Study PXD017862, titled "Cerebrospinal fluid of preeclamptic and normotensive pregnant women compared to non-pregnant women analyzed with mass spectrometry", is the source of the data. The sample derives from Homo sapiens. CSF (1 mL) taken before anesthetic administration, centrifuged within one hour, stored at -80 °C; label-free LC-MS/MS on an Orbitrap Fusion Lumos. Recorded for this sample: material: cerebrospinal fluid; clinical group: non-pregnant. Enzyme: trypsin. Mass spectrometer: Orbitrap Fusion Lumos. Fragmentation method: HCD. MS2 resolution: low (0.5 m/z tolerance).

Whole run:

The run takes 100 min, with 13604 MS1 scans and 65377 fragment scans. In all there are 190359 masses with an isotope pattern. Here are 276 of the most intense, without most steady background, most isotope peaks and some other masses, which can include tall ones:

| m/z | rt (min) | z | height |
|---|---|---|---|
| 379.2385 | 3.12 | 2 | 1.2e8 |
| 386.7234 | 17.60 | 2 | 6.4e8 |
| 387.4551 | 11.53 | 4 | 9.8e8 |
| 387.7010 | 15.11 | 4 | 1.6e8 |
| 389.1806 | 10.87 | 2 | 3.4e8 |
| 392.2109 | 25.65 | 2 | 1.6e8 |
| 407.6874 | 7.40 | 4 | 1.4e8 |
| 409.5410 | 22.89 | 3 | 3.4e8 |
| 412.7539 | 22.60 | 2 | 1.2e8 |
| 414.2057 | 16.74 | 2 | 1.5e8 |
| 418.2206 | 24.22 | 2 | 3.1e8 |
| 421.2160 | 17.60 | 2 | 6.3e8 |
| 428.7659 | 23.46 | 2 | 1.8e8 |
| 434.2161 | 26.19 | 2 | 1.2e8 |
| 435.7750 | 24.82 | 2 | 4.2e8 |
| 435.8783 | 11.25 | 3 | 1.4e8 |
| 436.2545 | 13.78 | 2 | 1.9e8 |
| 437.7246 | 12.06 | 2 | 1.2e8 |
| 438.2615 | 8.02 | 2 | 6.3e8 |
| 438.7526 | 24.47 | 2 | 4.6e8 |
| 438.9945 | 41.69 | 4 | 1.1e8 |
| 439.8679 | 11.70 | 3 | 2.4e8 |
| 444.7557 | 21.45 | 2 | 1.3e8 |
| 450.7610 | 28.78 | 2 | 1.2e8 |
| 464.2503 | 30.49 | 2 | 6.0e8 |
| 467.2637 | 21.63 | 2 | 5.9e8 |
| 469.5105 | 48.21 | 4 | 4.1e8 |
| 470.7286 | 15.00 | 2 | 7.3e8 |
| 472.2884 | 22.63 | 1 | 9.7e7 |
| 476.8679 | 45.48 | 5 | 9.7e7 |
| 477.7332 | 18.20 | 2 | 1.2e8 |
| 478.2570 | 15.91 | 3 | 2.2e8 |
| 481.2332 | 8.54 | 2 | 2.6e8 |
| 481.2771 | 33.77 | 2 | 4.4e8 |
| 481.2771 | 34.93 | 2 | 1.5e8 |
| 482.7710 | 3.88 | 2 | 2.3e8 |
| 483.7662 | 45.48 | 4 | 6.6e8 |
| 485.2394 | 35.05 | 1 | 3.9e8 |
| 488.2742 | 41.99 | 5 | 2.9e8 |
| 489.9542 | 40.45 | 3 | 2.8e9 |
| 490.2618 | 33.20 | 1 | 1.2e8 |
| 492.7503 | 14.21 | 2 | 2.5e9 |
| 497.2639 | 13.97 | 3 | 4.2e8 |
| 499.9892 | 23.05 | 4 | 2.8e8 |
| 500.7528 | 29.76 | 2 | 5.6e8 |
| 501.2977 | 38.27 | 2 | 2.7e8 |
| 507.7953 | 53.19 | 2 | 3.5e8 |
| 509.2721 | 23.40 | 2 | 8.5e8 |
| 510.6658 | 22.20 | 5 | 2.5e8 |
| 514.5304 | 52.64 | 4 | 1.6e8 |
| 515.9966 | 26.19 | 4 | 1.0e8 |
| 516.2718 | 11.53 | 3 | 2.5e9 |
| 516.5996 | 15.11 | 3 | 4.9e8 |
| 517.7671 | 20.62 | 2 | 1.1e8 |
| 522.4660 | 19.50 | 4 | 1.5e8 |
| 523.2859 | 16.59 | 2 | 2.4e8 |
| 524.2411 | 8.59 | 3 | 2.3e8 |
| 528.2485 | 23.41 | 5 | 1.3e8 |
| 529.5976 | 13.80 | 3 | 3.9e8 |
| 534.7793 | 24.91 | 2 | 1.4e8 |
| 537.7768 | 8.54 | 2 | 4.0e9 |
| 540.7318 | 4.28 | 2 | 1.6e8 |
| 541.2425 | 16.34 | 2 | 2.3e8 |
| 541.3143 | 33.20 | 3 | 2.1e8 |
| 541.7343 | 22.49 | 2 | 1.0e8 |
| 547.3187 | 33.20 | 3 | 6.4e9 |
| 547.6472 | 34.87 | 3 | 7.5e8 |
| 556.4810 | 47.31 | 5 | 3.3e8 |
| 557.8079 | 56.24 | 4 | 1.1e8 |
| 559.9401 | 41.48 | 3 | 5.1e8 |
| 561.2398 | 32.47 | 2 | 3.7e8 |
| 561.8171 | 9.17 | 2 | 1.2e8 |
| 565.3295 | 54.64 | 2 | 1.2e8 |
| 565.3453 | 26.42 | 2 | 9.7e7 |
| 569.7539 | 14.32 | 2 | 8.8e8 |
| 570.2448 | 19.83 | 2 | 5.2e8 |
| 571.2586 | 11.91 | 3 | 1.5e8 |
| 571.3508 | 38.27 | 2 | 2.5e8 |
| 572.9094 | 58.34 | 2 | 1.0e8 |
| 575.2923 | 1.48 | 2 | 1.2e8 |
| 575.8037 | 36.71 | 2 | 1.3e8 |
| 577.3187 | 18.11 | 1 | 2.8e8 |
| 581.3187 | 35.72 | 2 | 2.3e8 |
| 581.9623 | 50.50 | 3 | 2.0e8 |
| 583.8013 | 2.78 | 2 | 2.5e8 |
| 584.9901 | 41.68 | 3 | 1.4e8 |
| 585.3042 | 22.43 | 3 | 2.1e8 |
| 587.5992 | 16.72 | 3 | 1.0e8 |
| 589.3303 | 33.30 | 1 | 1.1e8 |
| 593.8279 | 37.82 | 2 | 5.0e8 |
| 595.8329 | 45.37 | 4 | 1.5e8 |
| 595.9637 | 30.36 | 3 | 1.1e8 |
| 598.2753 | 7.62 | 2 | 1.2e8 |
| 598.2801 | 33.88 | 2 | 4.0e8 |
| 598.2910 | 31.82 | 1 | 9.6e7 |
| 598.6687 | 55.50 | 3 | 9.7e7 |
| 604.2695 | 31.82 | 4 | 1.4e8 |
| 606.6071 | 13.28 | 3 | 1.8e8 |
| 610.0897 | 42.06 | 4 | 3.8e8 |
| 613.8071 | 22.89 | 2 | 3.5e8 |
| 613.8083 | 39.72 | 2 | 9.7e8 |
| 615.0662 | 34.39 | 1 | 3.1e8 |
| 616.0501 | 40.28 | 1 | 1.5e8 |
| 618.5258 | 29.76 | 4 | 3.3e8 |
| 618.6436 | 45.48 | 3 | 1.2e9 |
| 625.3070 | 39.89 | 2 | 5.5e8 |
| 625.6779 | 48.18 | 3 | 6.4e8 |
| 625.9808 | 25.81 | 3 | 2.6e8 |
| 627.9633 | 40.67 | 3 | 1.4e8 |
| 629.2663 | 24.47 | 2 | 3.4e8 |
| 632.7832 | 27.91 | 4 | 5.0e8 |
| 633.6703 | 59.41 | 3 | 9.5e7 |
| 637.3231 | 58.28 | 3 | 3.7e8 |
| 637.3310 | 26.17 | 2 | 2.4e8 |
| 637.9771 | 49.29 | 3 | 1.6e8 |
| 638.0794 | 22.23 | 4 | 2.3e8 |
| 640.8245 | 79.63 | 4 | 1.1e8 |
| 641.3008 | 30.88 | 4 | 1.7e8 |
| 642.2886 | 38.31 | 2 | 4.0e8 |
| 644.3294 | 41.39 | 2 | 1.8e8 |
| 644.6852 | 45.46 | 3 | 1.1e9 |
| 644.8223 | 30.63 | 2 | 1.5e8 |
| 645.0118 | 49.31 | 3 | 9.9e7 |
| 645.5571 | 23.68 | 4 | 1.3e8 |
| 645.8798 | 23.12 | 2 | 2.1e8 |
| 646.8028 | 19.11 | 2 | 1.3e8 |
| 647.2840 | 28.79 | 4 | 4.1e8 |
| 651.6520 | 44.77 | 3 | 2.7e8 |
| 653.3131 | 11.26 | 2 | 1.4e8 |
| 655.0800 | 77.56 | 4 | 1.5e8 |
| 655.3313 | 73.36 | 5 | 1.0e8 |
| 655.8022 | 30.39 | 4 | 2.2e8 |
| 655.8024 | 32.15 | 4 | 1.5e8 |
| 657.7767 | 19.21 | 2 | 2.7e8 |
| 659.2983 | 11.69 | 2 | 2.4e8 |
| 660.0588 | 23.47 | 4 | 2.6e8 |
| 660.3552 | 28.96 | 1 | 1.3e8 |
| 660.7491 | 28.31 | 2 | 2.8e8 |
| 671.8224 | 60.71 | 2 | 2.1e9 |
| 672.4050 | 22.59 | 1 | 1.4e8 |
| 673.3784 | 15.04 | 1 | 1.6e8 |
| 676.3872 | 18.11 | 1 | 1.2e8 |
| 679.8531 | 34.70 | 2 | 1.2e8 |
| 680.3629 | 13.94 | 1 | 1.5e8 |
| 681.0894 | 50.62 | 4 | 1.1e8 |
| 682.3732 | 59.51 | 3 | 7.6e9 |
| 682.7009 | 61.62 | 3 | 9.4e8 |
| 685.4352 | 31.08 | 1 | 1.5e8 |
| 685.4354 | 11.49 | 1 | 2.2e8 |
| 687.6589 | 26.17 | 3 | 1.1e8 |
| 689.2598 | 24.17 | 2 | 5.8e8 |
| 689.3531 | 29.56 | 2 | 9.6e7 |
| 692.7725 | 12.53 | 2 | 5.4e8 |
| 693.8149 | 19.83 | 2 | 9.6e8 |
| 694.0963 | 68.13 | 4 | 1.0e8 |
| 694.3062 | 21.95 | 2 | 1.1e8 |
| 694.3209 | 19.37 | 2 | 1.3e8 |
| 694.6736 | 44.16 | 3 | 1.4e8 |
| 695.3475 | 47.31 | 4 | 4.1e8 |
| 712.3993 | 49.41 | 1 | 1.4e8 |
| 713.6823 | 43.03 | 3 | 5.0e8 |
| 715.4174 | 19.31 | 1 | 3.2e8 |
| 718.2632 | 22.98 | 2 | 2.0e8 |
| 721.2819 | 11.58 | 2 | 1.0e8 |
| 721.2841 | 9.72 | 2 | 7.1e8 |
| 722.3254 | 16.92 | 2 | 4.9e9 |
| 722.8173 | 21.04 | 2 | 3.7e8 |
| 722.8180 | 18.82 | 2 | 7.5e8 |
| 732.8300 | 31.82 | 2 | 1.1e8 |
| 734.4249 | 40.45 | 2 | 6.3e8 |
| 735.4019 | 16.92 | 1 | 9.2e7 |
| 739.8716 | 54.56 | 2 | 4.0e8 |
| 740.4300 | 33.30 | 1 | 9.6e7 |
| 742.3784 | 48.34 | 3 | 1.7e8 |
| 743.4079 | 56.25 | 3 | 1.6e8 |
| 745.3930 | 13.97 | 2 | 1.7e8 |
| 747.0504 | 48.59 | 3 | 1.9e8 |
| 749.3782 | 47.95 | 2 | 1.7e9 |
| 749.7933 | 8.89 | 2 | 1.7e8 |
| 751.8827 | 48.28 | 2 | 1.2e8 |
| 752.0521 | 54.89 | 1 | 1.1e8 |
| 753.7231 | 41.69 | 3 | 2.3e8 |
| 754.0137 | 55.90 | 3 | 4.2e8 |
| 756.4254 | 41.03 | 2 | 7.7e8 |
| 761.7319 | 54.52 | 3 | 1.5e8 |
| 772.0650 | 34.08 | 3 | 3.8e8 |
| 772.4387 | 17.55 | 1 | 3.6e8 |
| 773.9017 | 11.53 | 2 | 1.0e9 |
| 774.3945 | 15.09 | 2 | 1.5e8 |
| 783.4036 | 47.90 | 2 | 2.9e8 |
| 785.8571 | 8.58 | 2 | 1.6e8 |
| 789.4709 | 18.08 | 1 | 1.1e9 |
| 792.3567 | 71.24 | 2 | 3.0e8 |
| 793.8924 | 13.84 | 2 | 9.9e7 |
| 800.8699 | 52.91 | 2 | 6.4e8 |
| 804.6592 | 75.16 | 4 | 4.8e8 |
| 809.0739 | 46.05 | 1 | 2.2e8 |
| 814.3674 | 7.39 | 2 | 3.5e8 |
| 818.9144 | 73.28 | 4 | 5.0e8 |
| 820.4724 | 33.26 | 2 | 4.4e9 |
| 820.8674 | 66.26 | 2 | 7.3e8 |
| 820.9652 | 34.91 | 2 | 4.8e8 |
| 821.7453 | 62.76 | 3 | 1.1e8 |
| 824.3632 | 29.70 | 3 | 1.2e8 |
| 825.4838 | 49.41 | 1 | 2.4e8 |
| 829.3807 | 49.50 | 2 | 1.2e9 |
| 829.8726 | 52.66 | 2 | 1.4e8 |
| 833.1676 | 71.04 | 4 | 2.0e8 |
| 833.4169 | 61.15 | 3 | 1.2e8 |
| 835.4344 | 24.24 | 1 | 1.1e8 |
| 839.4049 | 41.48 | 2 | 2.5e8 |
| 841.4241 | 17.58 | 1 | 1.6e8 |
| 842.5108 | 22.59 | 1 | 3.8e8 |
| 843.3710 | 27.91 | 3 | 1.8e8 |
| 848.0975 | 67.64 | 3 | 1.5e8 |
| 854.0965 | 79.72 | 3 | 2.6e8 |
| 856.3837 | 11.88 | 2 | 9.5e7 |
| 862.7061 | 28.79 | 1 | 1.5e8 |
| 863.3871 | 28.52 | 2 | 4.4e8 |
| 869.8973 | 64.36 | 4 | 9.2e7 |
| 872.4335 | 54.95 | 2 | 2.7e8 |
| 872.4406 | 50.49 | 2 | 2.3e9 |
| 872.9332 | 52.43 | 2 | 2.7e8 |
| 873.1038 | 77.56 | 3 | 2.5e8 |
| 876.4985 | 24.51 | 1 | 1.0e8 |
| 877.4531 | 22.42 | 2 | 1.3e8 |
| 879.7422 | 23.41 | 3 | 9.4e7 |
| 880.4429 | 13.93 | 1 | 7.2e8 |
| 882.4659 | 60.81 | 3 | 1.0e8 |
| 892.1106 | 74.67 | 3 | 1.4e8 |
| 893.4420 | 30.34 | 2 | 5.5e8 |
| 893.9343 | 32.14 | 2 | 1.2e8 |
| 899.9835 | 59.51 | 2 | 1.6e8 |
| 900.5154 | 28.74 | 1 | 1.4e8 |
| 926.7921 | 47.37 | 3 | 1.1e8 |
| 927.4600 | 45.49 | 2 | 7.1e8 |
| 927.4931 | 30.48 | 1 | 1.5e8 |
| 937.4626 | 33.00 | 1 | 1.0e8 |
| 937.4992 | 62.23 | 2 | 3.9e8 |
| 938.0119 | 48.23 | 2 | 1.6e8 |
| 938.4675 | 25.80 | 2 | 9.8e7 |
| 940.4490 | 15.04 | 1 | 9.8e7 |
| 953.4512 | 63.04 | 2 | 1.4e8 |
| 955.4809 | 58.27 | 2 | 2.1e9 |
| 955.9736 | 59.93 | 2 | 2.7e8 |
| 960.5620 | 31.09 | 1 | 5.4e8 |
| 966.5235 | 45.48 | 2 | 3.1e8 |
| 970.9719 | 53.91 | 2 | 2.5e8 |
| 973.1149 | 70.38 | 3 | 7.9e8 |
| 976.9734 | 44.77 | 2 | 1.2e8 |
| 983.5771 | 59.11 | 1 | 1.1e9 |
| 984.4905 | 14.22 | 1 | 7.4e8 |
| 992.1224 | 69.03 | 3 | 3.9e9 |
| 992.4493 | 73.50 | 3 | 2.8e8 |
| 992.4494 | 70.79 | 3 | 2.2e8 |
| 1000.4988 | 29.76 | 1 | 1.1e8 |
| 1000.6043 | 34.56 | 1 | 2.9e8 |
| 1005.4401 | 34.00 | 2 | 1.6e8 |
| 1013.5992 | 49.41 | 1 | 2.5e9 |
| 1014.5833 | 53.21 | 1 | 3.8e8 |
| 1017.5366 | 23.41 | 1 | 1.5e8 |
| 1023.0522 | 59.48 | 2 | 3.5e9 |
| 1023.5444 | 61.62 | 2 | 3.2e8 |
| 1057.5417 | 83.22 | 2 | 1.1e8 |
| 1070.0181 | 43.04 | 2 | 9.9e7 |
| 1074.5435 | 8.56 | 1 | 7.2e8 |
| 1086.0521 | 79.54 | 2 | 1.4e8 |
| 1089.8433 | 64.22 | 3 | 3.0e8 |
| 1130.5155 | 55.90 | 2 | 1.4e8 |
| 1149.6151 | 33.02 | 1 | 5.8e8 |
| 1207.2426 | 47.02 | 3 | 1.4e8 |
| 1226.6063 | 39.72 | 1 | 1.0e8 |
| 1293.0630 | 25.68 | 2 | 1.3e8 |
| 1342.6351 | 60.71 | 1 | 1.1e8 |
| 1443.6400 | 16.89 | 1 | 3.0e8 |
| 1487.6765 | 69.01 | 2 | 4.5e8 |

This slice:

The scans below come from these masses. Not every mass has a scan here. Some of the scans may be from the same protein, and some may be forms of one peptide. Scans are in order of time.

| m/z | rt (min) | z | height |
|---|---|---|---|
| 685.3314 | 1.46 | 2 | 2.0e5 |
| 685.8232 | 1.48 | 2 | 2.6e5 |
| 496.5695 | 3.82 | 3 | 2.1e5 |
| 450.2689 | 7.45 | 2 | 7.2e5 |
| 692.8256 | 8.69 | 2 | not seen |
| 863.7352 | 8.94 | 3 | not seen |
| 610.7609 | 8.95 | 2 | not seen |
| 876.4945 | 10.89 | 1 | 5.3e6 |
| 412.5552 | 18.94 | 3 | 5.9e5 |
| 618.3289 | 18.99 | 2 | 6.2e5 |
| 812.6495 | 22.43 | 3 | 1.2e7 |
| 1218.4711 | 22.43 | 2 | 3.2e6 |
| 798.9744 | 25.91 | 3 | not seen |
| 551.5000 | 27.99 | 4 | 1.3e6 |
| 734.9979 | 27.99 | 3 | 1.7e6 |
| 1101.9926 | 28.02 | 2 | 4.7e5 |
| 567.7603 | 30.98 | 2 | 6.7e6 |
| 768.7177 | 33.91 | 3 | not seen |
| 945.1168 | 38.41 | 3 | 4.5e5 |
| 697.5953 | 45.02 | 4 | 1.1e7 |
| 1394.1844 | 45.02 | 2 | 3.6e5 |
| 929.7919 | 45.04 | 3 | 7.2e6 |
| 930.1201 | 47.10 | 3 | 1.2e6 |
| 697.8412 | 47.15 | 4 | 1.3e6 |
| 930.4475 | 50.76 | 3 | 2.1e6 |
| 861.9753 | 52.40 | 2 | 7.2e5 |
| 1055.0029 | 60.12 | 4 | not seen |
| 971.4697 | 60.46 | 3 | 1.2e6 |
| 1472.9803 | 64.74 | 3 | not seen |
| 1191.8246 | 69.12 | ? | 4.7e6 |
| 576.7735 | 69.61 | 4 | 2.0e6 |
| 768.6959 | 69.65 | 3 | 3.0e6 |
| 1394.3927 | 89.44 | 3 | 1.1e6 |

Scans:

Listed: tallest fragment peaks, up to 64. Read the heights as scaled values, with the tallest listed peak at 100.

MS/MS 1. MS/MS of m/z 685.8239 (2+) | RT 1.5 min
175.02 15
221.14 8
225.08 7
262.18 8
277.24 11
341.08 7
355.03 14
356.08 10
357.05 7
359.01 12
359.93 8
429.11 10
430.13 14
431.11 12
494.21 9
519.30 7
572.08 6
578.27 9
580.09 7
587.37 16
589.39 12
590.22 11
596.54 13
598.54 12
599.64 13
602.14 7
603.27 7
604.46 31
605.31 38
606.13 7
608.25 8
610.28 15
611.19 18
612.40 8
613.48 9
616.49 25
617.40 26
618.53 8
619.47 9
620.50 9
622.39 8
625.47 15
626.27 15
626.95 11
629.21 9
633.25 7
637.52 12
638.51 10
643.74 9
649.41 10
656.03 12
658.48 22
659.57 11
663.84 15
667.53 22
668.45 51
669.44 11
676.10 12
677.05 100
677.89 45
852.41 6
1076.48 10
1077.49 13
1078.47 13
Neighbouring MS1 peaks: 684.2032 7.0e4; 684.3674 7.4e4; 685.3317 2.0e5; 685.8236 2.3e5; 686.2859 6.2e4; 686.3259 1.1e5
Likeliest peptide: HRAETQEQQ(deam)SR
Conf.: 60%
Lower-ranked matches: HRAETQEQ(deam)QSR (prob. 35%)
Marked peaks, assuming the first:
175.02  y(1)+ +R
262.18  y(2)+ +S
519.30  y(4)+ +QQ(deam)
1077.49  y(9)+
617.40  y(10)++ +R
494.21  b(4)+
852.41  b(7)+ +TQE
277.24  b(2)-NH3+
578.27  b(5)-NH3+
677.05  parent-H2O++

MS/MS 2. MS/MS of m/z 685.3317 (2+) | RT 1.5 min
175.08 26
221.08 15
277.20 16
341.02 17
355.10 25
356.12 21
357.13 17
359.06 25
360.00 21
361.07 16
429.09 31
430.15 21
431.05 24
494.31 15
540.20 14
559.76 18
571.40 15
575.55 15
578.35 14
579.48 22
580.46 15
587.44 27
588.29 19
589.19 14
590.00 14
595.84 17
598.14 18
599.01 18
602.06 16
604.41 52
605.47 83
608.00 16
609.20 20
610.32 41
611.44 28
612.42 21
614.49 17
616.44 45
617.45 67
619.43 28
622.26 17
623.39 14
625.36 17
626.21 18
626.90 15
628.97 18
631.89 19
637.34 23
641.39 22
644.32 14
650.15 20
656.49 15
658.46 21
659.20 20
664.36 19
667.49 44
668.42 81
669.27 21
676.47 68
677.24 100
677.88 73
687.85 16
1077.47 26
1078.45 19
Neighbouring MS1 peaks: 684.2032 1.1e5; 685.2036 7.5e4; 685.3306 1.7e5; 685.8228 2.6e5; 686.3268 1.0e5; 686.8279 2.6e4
Likeliest peptide: HRAETQEQQSR
Conf.: 50%
Lower-ranked matches: something else (prob. 50%)
Marked peaks:
175.08  y(1)+ +R
494.31  b(4)+
277.20  b(2)-NH3+
578.35  b(5)-NH3+
676.47  parent-H2O++
677.24  parent-NH3++

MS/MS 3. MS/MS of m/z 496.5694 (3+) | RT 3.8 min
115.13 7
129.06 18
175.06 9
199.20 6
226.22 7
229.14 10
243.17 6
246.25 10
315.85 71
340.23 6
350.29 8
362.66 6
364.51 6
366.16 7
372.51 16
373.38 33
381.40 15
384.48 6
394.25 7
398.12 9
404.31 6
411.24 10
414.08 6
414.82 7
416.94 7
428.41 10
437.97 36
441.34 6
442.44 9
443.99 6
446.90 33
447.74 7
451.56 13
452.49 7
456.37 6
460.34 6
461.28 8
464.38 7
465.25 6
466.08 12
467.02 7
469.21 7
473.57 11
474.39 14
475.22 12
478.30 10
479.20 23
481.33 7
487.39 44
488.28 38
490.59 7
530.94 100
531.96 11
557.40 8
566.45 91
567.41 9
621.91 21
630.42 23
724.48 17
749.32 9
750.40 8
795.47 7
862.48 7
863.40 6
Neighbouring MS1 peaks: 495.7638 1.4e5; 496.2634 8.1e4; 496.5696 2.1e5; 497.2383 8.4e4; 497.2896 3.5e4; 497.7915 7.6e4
Likeliest peptide: GGNQASVEN(deam)GNAGRR
Conf.: 80%
Lower-ranked matches: GGNQASVENGN(deam)AGRR (prob. 10%)
Marked peaks, assuming the first:
175.06  y(1)+ +R
315.85  y(6)++
373.38  y(7)++ +N(deam)
437.97  y(8)++ +E
487.39  y(9)++ +V
530.94  y(10)++ +S
566.45  y(11)++ +A
115.13  b(2)+ +GG
229.14  b(3)+ +N
428.41  b(5)+ +QA
372.51  b(8)++ +SVE
441.34  y(4)-H2O+
557.40  y(11)-H2O++
340.23  b(4)-NH3+
411.24  b(5)-NH3+
630.42  y(6)+ or y(12)++

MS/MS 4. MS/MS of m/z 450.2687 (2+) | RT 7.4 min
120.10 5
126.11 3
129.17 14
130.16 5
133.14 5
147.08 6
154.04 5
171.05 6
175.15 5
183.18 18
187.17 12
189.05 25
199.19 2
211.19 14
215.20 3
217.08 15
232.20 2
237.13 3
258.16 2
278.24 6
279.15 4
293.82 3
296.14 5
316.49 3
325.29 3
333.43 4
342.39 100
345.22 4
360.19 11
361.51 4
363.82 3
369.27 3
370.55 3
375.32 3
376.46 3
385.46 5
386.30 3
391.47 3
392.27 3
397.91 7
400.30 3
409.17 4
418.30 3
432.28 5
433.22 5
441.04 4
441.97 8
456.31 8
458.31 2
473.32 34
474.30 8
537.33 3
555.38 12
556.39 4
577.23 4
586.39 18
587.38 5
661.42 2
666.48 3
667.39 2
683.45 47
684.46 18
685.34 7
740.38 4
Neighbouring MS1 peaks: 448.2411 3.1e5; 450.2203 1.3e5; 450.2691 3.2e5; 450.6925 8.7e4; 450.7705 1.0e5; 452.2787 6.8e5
Likeliest peptide: unknown

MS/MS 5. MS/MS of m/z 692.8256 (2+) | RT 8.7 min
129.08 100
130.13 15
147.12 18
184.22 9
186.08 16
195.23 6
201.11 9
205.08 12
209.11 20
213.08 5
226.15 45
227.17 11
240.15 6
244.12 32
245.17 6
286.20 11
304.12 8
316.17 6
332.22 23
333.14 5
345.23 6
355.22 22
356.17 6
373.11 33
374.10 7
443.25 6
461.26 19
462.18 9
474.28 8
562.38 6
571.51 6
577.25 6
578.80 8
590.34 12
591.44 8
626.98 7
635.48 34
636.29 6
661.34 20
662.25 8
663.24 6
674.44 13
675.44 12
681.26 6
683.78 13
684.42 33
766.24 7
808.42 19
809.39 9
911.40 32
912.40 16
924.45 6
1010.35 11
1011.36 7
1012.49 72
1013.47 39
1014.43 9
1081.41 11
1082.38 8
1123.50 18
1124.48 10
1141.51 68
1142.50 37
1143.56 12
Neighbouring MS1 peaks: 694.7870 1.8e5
Likeliest peptide: RSCNLHPCPETK
Conf.: 95%
Lower-ranked matches: none
Marked peaks:
147.12  y(1)+ +K
474.28  y(4)+ +PET
577.25  y(5)+ +C
674.44  y(6)+ +P
924.45  y(8)+ +LH
1141.51  y(10)+ +CN
571.51  y(10)++
244.12  b(2)+ +RS
461.26  b(4)+ +CN
808.42  b(7)+ +LHP
911.40  b(8)+ +C
1123.50  y(10)-H2O+
562.38  y(10)-H2O++
226.15  b(2)-H2O+
443.25  b(4)-H2O+
129.08  a(1)+
683.78  parent-H2O++
809.39  b(7)+ isotope
912.40  b(8)+ isotope
1142.50  y(10)+ isotope

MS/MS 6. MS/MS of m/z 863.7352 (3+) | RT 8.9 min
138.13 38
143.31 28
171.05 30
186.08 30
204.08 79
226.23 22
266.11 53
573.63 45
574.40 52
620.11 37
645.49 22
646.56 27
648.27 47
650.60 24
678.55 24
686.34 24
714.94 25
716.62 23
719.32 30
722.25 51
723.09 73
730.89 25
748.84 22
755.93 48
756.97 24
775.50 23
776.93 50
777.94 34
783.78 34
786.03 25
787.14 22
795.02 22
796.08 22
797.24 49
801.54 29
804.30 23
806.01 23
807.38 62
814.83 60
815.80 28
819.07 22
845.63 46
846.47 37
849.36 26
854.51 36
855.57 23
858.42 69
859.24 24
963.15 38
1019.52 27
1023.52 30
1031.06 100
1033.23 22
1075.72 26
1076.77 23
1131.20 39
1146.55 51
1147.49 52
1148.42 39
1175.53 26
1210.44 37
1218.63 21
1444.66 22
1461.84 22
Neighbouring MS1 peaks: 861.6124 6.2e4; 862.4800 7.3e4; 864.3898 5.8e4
Likeliest peptide: AVASTVHNTHQPQAQQNEPSEC(cam)R
Conf.: 90%
Lower-ranked matches: none
Marked peaks:
648.27  y(5)+
1019.52  y(8)+ +QNE
1147.49  y(9)+ +Q
1218.63  y(10)+ +A
1031.06  y(17)++
1131.20  y(19)++ +TV
783.78  y(20)+++ +S
1210.44  y(21)++ +A
807.38  y(21)+++
171.05  b(2)+ +AV
1146.55  b(11)+
573.63  b(11)++
686.34  b(13)++ +PQ
786.03  b(15)++ +AQ
806.01  b(22)+++
722.25  y(12)++ or b(14)++
1148.42  y(9)+ isotope

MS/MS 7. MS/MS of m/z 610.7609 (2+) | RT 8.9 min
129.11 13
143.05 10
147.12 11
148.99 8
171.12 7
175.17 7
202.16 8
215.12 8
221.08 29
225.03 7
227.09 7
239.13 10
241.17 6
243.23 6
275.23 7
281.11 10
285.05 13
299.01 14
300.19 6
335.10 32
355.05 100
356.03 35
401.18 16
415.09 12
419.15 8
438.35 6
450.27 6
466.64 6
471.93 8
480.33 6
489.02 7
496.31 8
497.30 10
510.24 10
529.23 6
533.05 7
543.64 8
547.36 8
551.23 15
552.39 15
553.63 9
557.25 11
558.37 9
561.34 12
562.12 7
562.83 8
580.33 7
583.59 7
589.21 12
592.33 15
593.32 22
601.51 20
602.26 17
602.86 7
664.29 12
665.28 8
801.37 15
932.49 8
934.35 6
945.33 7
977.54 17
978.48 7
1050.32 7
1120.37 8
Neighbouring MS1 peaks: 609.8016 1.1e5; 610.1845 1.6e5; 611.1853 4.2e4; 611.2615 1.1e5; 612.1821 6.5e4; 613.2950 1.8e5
Likeliest peptide: NSSMHITDC(cam)R
Conf.: 99%
Lower-ranked matches: none
Marked peaks:
175.17  y(1)+ +R
335.10  y(2)+ +C(cam)
450.27  y(3)+ +D
551.23  y(4)+ +T
664.29  y(5)+ +I
801.37  y(6)+ +H
401.18  y(6)++
932.49  y(7)+ +M
466.64  y(7)++
510.24  y(8)++ +S
202.16  b(2)+ +NS
557.25  b(5)+ +SMH
529.23  a(5)+

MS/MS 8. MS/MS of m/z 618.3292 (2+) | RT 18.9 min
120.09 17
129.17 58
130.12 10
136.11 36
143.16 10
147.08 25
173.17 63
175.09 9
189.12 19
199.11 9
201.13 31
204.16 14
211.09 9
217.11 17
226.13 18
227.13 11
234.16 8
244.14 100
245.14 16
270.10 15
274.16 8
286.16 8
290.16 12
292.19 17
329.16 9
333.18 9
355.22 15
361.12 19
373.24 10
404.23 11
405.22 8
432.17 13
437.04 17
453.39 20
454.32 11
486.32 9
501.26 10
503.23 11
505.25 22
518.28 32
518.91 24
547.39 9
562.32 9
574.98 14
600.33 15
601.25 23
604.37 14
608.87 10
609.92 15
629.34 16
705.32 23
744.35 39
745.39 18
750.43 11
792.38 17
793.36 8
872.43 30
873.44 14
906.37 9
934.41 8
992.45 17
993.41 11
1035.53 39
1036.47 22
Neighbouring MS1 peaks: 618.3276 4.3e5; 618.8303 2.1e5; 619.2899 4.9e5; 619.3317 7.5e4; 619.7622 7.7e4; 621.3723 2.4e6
Likeliest peptide: SLYKEELEPK
Conf.: 99%
Lower-ranked matches: none
Marked peaks:
147.08  y(1)+ +K
244.14  y(2)+ +P
373.24  y(3)+ +E
486.32  y(4)+ +L
744.35  y(6)+ +EE
872.43  y(7)+ +K
1035.53  y(8)+ +Y
518.28  y(8)++
574.98  y(9)++ +L
201.13  b(2)+ +SL
750.43  b(6)+
992.45  b(8)+ +LE
129.17  y(1)-H2O+
226.13  y(2)-H2O+
355.22  y(3)-H2O+
604.37  b(5)-NH3+
173.17  a(2)+
136.11  immonium Y
745.39  y(6)+ isotope
873.44  y(7)+ isotope
993.41  b(8)+ isotope
1036.47  y(8)+ isotope

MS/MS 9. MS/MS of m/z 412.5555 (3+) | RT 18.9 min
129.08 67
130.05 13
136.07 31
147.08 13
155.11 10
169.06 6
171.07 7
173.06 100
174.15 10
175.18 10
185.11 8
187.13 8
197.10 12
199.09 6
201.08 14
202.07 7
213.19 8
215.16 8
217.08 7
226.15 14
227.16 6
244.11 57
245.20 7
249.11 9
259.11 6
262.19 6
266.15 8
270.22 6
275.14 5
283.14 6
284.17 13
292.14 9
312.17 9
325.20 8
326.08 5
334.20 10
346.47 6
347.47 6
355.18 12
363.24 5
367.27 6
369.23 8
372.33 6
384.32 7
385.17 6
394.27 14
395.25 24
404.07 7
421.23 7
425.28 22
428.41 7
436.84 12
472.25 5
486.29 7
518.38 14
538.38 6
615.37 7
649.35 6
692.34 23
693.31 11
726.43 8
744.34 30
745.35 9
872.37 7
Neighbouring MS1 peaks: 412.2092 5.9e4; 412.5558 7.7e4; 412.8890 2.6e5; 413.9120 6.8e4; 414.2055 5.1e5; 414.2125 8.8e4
The same neutral mass as scan 8, in a different charge state and at about the same time. The peaks in common include that scan's b(2)+, y(1)+, y(2)+, y(4)+, y(6)+, y(7)+ and y(8)++.
Likeliest peptide: SLYKEELEPK
Conf.: 99%
Lower-ranked matches: none
Marked peaks:
147.08  y(1)+ +K
244.11  y(2)+ +P
187.13  y(3)++ +E
486.29  y(4)+ +L
615.37  y(5)+ +E
744.34  y(6)+ +E
872.37  y(7)+ +K
436.84  y(7)++
518.38  y(8)++ +Y
201.08  b(2)+ +SL
129.08  y(1)-H2O+
226.15  y(2)-H2O+
355.18  y(3)-H2O+
173.06  a(2)+
136.07  immonium Y
745.35  y(6)+ isotope

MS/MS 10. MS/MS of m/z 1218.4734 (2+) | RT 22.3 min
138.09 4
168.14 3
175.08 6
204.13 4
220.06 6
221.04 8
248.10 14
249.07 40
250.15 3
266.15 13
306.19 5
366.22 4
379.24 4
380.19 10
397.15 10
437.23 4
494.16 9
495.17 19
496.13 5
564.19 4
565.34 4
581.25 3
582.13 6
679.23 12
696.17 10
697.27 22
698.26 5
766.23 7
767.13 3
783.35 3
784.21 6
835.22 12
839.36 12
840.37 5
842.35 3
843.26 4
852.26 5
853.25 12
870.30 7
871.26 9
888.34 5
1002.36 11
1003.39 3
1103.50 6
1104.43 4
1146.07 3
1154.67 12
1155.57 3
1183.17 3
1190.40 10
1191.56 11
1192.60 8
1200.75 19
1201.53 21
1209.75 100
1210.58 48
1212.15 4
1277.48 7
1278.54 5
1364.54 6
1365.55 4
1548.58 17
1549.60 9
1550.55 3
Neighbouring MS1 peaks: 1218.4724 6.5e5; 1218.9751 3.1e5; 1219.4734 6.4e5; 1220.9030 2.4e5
Likeliest peptide: QHMDSDSSPSSSSTYC(cam)NQMMR
Conf.: 99%
Lower-ranked matches: none
Marked peaks:
175.08  y(1)+ +R
306.19  y(2)+ +M
437.23  y(3)+ +M
565.34  y(4)+ +Q
679.23  y(5)+ +N
839.36  y(6)+ +C(cam)
1002.36  y(7)+ +Y
1103.50  y(8)+ +T
1190.40  y(9)+ +S
1277.48  y(10)+ +S
1364.54  y(11)+ +S
1548.58  y(13)+ +PS
1154.67  y(20)++
266.15  b(2)+ +QH
397.15  b(3)+ +M
888.34  b(8)+
248.10  b(2)-H2O+
249.07  b(2)-NH3+
379.24  b(3)-H2O+
380.19  b(3)-NH3+
494.16  b(4)-H2O+
495.17  b(4)-NH3+
581.25  b(5)-H2O+
582.13  b(5)-NH3+
696.17  b(6)-H2O+
697.27  b(6)-NH3+
783.35  b(7)-H2O+
784.21  b(7)-NH3+
870.30  b(8)-H2O+
871.26  b(8)-NH3+
1209.75  parent-H2O++
496.13  b(4)-NH3+ isotope
698.26  b(6)-NH3+ isotope
840.37  y(6)+ isotope
1003.39  y(7)+ isotope
1104.43  y(8)+ isotope
1278.54  y(10)+ isotope
1365.55  y(11)+ isotope
1549.60  y(13)+ isotope

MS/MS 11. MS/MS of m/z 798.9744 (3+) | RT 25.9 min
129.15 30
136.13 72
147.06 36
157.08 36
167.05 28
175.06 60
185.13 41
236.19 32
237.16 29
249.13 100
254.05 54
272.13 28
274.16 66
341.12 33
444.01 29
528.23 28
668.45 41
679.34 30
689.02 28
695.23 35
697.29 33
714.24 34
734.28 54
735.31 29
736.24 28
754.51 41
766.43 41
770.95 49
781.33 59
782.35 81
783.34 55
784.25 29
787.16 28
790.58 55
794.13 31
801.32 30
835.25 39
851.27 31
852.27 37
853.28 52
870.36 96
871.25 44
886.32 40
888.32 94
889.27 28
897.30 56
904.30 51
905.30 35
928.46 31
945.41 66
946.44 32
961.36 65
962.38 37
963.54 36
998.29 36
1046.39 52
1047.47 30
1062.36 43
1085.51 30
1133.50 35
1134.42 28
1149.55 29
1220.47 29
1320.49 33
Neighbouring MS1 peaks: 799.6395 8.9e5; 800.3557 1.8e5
Against scan 10, the neutral mass is about 41.03 Da lighter. Recurring here: scan 10's b(8)+, y(1)+ and y(5)+.
Likeliest peptide: QHMDSDSSP(ox)SSSSTYCNQMMR
Conf.: 80%
Lower-ranked matches: QHMDSDSSPSSSSTYCNQM(ox)MR (prob. 10%); QHMDSDSSPSSSSTYCNQMM(ox)R (prob. 5%)
Marked peaks, assuming the first:
175.06  y(1)+ +R
679.34  y(5)+
782.35  y(6)+ +C
945.41  y(7)+ +Y
1046.39  y(8)+ +T
1133.50  y(9)+ +S
1220.47  y(10)+ +S
754.51  y(13)++ +P(ox)SS
714.24  b(6)+
801.32  b(7)+ +S
888.32  b(8)+ +S
157.08  y(1)-H2O+
689.02  y(12)-H2O++
136.13  immonium Y
889.27  b(8)+ isotope
946.44  y(7)+ isotope
1047.47  y(8)+ isotope
1134.42  y(9)+ isotope

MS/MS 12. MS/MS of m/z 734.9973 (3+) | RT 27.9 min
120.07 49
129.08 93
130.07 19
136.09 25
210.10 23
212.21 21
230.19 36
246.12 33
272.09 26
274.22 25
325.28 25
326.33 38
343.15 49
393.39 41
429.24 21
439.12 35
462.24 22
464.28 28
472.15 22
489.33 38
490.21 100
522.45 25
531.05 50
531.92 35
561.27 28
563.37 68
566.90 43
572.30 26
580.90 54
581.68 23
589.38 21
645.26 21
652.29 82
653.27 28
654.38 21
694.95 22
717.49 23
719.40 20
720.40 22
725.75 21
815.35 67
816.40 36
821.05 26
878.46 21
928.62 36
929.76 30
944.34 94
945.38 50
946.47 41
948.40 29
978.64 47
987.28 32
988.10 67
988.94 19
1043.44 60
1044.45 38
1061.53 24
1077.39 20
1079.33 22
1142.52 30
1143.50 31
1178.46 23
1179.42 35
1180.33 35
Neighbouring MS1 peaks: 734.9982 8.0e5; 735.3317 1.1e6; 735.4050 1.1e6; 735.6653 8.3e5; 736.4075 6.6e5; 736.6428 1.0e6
Likeliest peptide: TKEEYGHSEVVEYYCNPR
Conf.: 99%
Lower-ranked matches: none
Marked peaks:
272.09  y(2)+ +PR
489.33  y(4)+ +CN
652.29  y(5)+ +Y
815.35  y(6)+ +Y
944.34  y(7)+ +E
1043.44  y(8)+ +V
1142.52  y(9)+ +V
987.28  y(16)++
230.19  b(2)+ +TK
326.33  b(5)++ +EEY
1061.53  b(9)+
531.05  b(9)++
580.90  b(10)++ +V
694.95  b(12)++ +VE
212.21  b(2)-H2O+
522.45  y(8)++ or b(9)-H2O++
136.09  immonium Y
653.27  y(5)+ isotope
816.40  y(6)+ isotope
945.38  y(7)+ isotope
1044.45  y(8)+ isotope

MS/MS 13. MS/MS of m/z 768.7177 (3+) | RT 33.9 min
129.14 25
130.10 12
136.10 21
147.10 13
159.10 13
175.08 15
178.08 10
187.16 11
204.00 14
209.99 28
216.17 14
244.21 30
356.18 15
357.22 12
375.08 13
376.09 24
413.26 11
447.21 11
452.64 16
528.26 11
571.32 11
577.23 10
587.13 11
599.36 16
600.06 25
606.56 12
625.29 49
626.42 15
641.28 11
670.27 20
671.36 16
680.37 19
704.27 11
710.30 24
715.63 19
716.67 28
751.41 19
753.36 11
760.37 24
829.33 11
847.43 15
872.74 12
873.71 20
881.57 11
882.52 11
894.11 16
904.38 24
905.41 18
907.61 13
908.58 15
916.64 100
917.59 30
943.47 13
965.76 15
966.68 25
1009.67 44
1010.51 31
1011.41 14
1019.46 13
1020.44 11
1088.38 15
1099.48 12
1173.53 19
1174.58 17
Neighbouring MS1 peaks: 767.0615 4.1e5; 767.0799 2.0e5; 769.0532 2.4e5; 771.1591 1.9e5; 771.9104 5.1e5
Likeliest peptide: ASQSVSSNLAWYQQ(deam)KPGQAPR
Conf.: 50%
Lower-ranked matches: ASQSVSSNLAWYQ(deam)QKPGQAPR (prob. 45%)
Marked peaks, assuming the first:
175.08  y(1)+ +R
528.26  y(5)+
625.29  y(6)+ +P
753.36  y(7)+ +K
882.52  y(8)+ +Q(deam)
1173.53  y(10)+ +YQ
587.13  y(10)++
680.37  y(11)++ +W
829.33  y(14)++ +NLA
916.64  y(16)++ +SS
1009.67  y(18)++ +SV
356.18  b(4)-H2O+
136.10  immonium Y
626.42  y(6)+ isotope
1174.58  y(10)+ isotope

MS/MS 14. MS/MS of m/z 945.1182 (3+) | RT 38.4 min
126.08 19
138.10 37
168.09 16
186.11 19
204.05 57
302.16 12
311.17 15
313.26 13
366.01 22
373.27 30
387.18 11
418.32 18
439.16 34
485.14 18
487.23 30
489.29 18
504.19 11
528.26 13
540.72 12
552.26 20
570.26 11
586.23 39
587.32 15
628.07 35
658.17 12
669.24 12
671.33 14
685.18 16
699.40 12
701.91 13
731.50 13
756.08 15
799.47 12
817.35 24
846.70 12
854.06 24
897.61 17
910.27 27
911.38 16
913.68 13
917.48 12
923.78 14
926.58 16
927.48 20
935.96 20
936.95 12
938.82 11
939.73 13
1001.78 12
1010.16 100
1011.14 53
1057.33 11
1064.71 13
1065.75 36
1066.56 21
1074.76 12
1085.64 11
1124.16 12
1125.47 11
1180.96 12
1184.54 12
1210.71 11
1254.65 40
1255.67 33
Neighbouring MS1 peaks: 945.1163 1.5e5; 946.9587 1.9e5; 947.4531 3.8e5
Likeliest peptide: QAQQMVQPQSPVAVSQSKPGC(cam)YDN(deam)GK
Conf.: 40%
Lower-ranked matches: QAQQMVQPQSPVAVSQSKPGC(cam)YDNGK picked at isotope +1 (prob. 40%); QAQQMVQPQSPVAVSQ(deam)SKPGC(cam)YDNGK (prob. 5%); something else (prob. 15%)
Marked peaks, assuming the first:
204.05  y(2)+ +GK
1254.65  y(11)+
628.07  y(11)++
671.33  y(12)++ +S
1074.76  y(20)++
1124.16  y(21)++ +V
186.11  y(2)-H2O+
302.16  y(3)-NH3+
1065.75  y(20)-H2O++
311.17  b(3)-NH3+
439.16  b(4)-NH3+
669.24  b(6)-NH3+
570.26  b(5)-NH3+ or y(16)+++
1010.16  y(19)++ or b(19)++
1255.67  y(11)+ isotope

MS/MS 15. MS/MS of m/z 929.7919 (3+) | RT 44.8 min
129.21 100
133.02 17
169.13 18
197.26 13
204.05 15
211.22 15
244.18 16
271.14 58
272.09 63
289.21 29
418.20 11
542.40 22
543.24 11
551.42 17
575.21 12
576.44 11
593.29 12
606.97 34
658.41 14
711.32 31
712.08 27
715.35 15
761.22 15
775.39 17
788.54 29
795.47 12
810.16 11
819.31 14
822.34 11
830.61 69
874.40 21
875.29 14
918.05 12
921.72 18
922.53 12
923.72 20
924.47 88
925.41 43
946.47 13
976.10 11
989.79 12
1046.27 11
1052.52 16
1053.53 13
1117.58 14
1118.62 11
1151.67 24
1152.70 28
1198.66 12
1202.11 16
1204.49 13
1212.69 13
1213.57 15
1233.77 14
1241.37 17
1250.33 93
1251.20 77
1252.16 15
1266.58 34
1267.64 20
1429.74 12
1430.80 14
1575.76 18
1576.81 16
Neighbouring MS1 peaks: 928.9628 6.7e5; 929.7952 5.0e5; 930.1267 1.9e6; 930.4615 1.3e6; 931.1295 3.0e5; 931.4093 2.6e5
Likeliest peptide: C(cam)KPVNTFVHEPLVDVQNVC(cam)FQEK
Conf.: 99%
Lower-ranked matches: none
Marked peaks:
551.42  y(4)+
711.32  y(5)+ +C(cam)
924.47  y(7)+ +NV
1052.52  y(8)+ +Q
1151.67  y(9)+ +V
1266.58  y(10)+ +D
1575.76  y(13)+ +PLV
788.54  y(13)++
921.72  y(15)++ +HE
1250.33  y(21)++
289.21  b(2)+ +C(cam)K
946.47  b(8)+
542.40  b(9)++ +H
1212.69  b(10)+ +E
606.97  b(10)++
989.79  b(17)++
129.21  y(1)-H2O+
1241.37  y(21)-H2O++
271.14  b(2)-H2O+
272.09  b(2)-NH3+
810.16  b(14)-H2O++
133.02  a(1)+
795.47  b(20)+++ or y(20)-H2O+++
925.41  y(7)+ isotope
1053.53  y(8)+ isotope
1267.64  y(10)+ isotope
1576.81  y(13)+ isotope

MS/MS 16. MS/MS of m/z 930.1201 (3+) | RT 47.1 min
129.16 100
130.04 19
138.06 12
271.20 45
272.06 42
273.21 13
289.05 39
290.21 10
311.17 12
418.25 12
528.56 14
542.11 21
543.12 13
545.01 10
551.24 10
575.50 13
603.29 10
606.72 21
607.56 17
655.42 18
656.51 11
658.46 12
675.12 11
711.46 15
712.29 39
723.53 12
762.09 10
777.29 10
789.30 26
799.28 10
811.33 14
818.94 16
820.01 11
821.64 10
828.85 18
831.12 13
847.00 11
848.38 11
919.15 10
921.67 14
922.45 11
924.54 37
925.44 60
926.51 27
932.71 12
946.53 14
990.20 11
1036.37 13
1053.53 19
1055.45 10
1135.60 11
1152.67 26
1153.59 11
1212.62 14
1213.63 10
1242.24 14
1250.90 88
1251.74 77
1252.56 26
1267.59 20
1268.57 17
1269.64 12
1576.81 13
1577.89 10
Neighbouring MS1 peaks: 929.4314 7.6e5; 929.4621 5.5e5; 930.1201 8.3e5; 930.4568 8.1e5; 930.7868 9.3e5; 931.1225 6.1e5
Relative to scan 15, the neutral mass is about 0.98 Da heavier. Recurring here: scan 15's b(2)+, b(8)+ and b(10)+.
Likeliest peptide: C(cam)KPVNTFVHEPLVDVQNVC(cam)FQ(deam)EK
Conf.: 85%
Lower-ranked matches: something else (prob. 15%)
Marked peaks:
712.29  y(5)+
811.33  y(6)+ +V
925.44  y(7)+ +N
1053.53  y(8)+ +Q
1267.59  y(10)+ +DV
1576.81  y(13)+ +PLV
1250.90  y(21)++
289.05  b(2)+ +C(cam)K
946.53  b(8)+
1212.62  b(10)+ +HE
655.42  b(11)++ +P
818.94  b(14)++ +LVD
932.71  b(16)++ +VQ
129.16  y(1)-H2O+
1135.60  y(9)-NH3+
271.20  b(2)-H2O+
1152.67  y(19)++ or y(9)+
924.54  parent-H2O+++
926.51  y(7)+ isotope
1213.63  b(10)+ isotope
1268.57  y(10)+ isotope
1577.89  y(13)+ isotope

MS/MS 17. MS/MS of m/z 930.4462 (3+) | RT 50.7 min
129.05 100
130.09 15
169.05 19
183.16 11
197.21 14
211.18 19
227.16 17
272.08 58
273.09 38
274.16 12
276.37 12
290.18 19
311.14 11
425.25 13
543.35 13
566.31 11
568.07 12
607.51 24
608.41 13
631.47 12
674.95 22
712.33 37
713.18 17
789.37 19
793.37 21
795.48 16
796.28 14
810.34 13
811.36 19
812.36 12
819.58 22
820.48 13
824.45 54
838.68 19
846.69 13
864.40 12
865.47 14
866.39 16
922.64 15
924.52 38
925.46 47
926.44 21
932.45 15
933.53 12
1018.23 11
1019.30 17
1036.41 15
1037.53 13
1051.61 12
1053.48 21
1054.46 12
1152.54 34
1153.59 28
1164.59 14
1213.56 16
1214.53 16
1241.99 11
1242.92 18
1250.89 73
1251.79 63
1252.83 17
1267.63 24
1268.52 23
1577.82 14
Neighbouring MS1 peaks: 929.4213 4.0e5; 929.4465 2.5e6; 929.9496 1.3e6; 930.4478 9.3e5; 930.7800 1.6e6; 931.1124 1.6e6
Likeliest peptide: C(cam)KPVNTFVHEPLVDVQN(deam)VC(cam)FQ(deam)EK
Conf.: 35%
Lower-ranked matches: C(cam)KPVN(deam)TFVHEPLVDVQNVC(cam)FQ(deam)EK (prob. 10%); C(cam)KPVNTFVHEPLVDVQ(deam)NVC(cam)FQ(deam)EK (prob. 10%); something else (prob. 45%)
Marked peaks, assuming the first:
712.33  y(5)+
811.36  y(6)+ +V
926.44  y(7)+ +N(deam)
1054.46  y(8)+ +Q
1153.59  y(9)+ +V
1577.82  y(13)+
789.37  y(13)++
922.64  y(15)++ +HE
1250.89  y(21)++
932.45  b(16)++
129.05  y(1)-H2O+
793.37  y(6)-H2O+
272.08  b(2)-NH3+
924.52  parent-H2O+++
713.18  y(5)+ isotope
812.36  y(6)+ isotope

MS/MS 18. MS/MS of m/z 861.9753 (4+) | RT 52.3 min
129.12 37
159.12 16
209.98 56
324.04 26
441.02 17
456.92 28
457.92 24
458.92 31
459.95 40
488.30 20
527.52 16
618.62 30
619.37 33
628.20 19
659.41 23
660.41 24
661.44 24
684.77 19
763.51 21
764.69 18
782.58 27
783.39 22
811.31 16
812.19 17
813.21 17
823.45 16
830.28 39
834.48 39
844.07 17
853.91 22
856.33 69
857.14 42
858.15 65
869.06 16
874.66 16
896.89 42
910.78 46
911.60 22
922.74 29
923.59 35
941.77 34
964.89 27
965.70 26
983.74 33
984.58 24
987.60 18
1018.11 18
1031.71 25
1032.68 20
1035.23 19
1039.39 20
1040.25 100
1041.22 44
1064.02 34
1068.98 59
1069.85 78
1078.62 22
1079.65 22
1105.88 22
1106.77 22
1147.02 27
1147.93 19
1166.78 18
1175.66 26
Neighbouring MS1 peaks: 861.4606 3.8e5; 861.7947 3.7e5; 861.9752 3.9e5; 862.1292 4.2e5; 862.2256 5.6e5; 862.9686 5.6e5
Likeliest peptide: KKTDELPQLVTLPHPNLHGPEILDVPSTVQ(deam)K
Conf.: 30%
Lower-ranked matches: something else (prob. 70%)
Marked peaks:
660.41  y(6)+
987.60  y(9)+ +LDV
1040.25  y(19)++
1147.02  y(21)++ +TL
527.52  b(9)++
782.58  b(21)+++
129.12  y(1)-H2O+ or b(2)++
874.66  y(16)++ or y(8)+

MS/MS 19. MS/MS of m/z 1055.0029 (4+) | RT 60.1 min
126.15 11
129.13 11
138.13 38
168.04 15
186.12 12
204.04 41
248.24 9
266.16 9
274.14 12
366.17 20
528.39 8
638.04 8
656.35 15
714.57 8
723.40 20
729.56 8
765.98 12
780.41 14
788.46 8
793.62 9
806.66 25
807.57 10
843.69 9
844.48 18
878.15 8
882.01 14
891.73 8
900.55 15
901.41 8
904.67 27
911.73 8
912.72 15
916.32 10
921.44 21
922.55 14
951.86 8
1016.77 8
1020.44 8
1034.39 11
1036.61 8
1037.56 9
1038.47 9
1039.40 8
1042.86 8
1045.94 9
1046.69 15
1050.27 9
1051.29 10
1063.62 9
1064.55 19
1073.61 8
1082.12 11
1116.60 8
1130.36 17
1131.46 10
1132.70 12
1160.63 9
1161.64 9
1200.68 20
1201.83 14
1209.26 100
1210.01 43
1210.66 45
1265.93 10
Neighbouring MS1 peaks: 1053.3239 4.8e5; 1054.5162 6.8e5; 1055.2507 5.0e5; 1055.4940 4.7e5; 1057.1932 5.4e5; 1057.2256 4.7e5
Likeliest peptide: TPFVTHPGYDTGN(deam)GIQLPGTSGQQPSVGQQMIFEEHGFR picked at isotope +1
Conf.: 25%
Lower-ranked matches: TPFVTHPGYDTGN(deam)GIQLPGTSGQQPSVGQQ(deam)MIFEEHGFR (prob. 10%); TPFVTHPGYDTGN(deam)GIQLPGTSGQQPSVGQ(deam)QMIFEEHGFR (prob. 5%); TPFVTHPGYDTGNGIQLPGTSGQQPSVGQ(deam)QMIFEEHGFR picked at isotope +1 (prob. 5%); something else (prob. 55%)
Marked peaks, assuming the first:
921.44  y(7)+
1034.39  y(8)+ +I
1160.63  y(21)++
1209.26  y(22)++ +P
806.66  y(22)+++
1265.93  y(23)++ +L
780.41  b(7)+
723.40  b(14)++
900.55  b(17)++ +IQL
528.39  b(5)-H2O+
1050.27  parent-H2O++++
922.55  y(7)+ isotope

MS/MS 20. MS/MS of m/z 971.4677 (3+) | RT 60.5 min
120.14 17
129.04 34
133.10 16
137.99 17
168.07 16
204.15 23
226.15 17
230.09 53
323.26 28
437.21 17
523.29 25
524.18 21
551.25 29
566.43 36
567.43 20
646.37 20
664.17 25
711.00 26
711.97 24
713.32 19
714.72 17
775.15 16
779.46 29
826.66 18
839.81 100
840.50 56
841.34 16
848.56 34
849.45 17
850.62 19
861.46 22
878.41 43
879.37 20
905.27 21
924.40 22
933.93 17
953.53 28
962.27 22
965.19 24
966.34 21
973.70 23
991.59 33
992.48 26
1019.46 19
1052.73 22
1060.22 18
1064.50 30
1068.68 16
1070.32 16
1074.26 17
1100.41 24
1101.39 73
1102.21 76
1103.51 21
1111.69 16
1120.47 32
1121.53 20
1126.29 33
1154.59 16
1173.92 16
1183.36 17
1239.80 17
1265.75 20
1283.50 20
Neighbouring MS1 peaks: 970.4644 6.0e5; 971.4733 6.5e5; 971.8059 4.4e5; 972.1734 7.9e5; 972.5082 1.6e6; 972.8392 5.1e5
Likeliest peptide: unknown

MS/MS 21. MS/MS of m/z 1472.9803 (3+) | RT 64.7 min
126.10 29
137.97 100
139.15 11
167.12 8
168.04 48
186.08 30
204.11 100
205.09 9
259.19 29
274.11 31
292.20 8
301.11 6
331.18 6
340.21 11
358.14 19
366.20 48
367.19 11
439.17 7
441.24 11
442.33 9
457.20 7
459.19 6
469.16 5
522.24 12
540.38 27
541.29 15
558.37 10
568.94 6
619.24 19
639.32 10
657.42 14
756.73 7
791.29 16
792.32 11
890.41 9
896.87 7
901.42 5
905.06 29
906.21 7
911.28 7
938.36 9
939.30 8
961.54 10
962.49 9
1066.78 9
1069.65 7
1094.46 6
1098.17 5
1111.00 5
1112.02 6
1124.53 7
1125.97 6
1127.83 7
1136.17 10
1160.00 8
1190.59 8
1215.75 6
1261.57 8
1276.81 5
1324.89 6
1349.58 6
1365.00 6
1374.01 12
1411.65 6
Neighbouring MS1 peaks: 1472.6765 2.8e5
Likeliest peptide: EEVVTVGN(deam)SVNEGLNQPTDDSC(cam)FDPYTVSHYAVGDEWER picked at isotope +1
Conf.: 50%
Lower-ranked matches: EEVVTVGNSVNEGLN(deam)QPTDDSC(cam)FDPYTVSHYAVGDEWER picked at isotope +1 (prob. 30%); something else (prob. 20%)
Marked peaks, assuming the first:
619.24  y(4)+
791.29  y(6)+ +GD
890.41  y(7)+ +V
961.54  y(8)+ +A
1124.53  y(9)+ +Y
1261.57  y(10)+ +H
905.06  y(15)++
1374.01  y(23)++
259.19  b(2)+ +EE
358.14  b(3)+ +V
457.20  b(4)+ +V
558.37  b(5)+ +T
657.42  b(6)+ +V
340.21  b(3)-H2O+
540.38  b(5)-H2O+
639.32  b(6)-H2O+
1411.65  b(14)-NH3+

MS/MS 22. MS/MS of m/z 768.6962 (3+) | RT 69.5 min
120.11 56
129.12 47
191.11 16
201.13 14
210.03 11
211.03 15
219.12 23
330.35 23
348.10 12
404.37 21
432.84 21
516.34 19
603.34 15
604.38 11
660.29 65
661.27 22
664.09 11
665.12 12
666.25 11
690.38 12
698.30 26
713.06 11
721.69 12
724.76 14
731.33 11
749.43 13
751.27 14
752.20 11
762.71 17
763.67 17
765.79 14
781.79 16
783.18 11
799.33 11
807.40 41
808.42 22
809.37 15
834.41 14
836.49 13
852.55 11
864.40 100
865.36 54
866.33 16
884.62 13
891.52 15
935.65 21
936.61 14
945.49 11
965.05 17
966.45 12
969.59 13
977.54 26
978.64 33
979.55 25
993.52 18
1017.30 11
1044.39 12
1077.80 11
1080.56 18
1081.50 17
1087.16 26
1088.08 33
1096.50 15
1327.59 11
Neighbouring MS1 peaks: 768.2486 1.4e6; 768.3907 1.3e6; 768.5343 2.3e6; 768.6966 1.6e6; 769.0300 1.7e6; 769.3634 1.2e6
Likeliest peptide: MSESGFKLLCQCLGFGSGHFR
Conf.: 99%
Lower-ranked matches: none
Marked peaks:
516.34  y(4)+
603.34  y(5)+ +S
660.29  y(6)+ +G
807.40  y(7)+ +F
404.37  y(7)++
864.40  y(8)+ +G
432.84  y(8)++
977.54  y(9)+ +L
1080.56  y(10)+ +C
713.06  y(13)++ +LCQ
935.65  y(17)++
1087.16  y(20)++ +SES
219.12  b(2)+ +MS
348.10  b(3)+ +E
993.52  b(9)+
1096.50  b(10)+ +C
1327.59  b(12)+ +QC
201.13  b(2)-H2O+
191.11  a(2)+
749.43  b(14)++ or b(7)-H2O+
762.71  parent-H2O+++
120.11  immonium F
661.27  y(6)+ isotope
808.42  y(7)+ isotope
865.36  y(8)+ isotope

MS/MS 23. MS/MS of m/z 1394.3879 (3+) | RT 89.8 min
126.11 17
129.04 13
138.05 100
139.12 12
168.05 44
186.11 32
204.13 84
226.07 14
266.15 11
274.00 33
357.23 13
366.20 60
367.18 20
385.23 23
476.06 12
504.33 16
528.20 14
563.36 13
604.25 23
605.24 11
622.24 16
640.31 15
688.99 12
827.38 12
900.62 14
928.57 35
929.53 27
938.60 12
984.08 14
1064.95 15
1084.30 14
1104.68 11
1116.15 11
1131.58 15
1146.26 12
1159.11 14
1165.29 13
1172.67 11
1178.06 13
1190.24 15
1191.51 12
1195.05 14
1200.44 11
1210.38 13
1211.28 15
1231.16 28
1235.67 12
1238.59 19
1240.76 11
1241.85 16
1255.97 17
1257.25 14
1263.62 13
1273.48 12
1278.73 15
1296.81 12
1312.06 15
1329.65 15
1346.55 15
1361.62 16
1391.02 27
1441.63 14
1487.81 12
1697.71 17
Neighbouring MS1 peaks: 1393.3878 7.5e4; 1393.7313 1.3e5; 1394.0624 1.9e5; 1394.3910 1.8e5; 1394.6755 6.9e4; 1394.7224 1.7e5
Likeliest peptide: QVIIRVLELLTEDMTLIGEAISTDIWDDSSLFGIDMK picked at isotope +1
Conf.: 30%
Lower-ranked matches: VFEM(ox)VEALQEHPRDPNQILIGYSRGLVVIWDLQGSR (prob. 15%); something else (prob. 55%)
Marked peaks, assuming the first:
563.36  y(5)+
1329.65  y(24)++
1278.73  b(11)+
640.31  b(11)++
827.38  b(14)++ +EDM
1084.30  b(19)++
129.04  y(1)-H2O+

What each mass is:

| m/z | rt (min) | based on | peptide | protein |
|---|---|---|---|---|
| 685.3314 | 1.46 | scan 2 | HRAETQEQQSR (only a guess) | GPR37L1, if the peptide is right |
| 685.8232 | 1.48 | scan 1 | HRAETQEQQ(deam)SR (site uncertain) | GPR37L1 |
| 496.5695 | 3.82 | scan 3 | GGNQASVEN(deam)GNAGRR (site uncertain) | SOD3 |
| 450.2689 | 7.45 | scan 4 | no label | - |
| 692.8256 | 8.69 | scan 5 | RSCNLHPCPETK | PAPLN |
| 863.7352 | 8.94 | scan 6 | AVASTVHNTHQPQAQQNEPSEC(cam)R | PAPLN |
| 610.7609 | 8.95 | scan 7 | NSSMHITDC(cam)R | RNASE1 |
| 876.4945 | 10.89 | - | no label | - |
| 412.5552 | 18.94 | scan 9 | SLYKEELEPK | POMGNT1 |
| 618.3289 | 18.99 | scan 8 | SLYKEELEPK | POMGNT1 |
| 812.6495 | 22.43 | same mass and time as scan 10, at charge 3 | QHMDSDSSPSSSSTYC(cam)NQMMR | RNASE1 |
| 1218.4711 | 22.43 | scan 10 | QHMDSDSSPSSSSTYC(cam)NQMMR | RNASE1 |
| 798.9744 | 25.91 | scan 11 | QHMDSDSSP(ox)SSSSTYCNQMMR (site uncertain) | RNASE1 |
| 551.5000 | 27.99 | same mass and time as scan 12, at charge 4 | TKEEYGHSEVVEYYCNPR | CFH |
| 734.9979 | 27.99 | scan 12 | TKEEYGHSEVVEYYCNPR | CFH |
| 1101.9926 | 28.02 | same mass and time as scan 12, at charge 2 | TKEEYGHSEVVEYYCNPR | CFH |
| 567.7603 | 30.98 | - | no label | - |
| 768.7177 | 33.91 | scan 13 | ASQSVSSNLAWYQQ(deam)KPGQAPR (site uncertain) | IGKV3-15 (or a close relative) |
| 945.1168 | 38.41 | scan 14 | QAQQMVQPQSPVAVSQSKPGC(cam)YDN(deam)GK (modification uncertain) | FN1 |
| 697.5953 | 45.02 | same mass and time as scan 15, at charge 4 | C(cam)KPVNTFVHEPLVDVQNVC(cam)FQEK | RNASE1 |
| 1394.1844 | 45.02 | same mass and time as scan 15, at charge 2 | C(cam)KPVNTFVHEPLVDVQNVC(cam)FQEK | RNASE1 |
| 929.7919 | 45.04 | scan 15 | C(cam)KPVNTFVHEPLVDVQNVC(cam)FQEK | RNASE1 |
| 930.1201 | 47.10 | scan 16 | C(cam)KPVNTFVHEPLVDVQNVC(cam)FQ(deam)EK | RNASE1 |
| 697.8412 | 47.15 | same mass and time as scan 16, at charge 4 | C(cam)KPVNTFVHEPLVDVQNVC(cam)FQ(deam)EK | RNASE1 |
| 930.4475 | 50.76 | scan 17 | C(cam)KPVNTFVHEPLVDVQN(deam)VC(cam)FQ(deam)EK (only a guess) | RNASE1, if the peptide is right |
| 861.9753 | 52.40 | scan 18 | KKTDELPQLVTLPHPNLHGPEILDVPSTVQ(deam)K (only a guess) | FN1, if the peptide is right |
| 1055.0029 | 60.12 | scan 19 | TPFVTHPGYDTGN(deam)GIQLPGTSGQQPSVGQQMIFEEHGFR picked at isotope +1 (only a guess) | FN1, if the peptide is right |
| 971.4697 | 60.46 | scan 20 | no label | - |
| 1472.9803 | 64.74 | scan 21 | EEVVTVGN(deam)SVNEGLNQPTDDSC(cam)FDPYTVSHYAVGDEWER picked at isotope +1 (uncertain) | FN1 |
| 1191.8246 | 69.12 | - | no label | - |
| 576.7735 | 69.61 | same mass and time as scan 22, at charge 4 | MSESGFKLLCQCLGFGSGHFR | FN1 |
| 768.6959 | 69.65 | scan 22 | MSESGFKLLCQCLGFGSGHFR | FN1 |
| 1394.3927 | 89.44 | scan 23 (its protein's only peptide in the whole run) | QVIIRVLELLTEDMTLIGEAISTDIWDDSSLFGIDMK picked at isotope +1 (only a guess) | RTTN, if the peptide is right (rests on one peptide) |

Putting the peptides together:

- Scans 5 and 6: 2 peptides of Papilin (PAPLN, O95428). These scans cover residues 353-364 and 698-720 of its 1278 residues.
- Scans 7, 10, 11, 15 and 16: 3 peptides of Ribonuclease pancreatic (RNASE1, P07998). These scans cover residues 39-59, 68-90 and 104-113 of its 156 residues. Scan 17 may belong here too.
- Scans 14, 21 and 22: 3 peptides of Fibronectin (FN1, P02751). These scans cover residues 32-57 and 2276-2335 of its 2477 residues. Scans 18 and 19 may belong here too.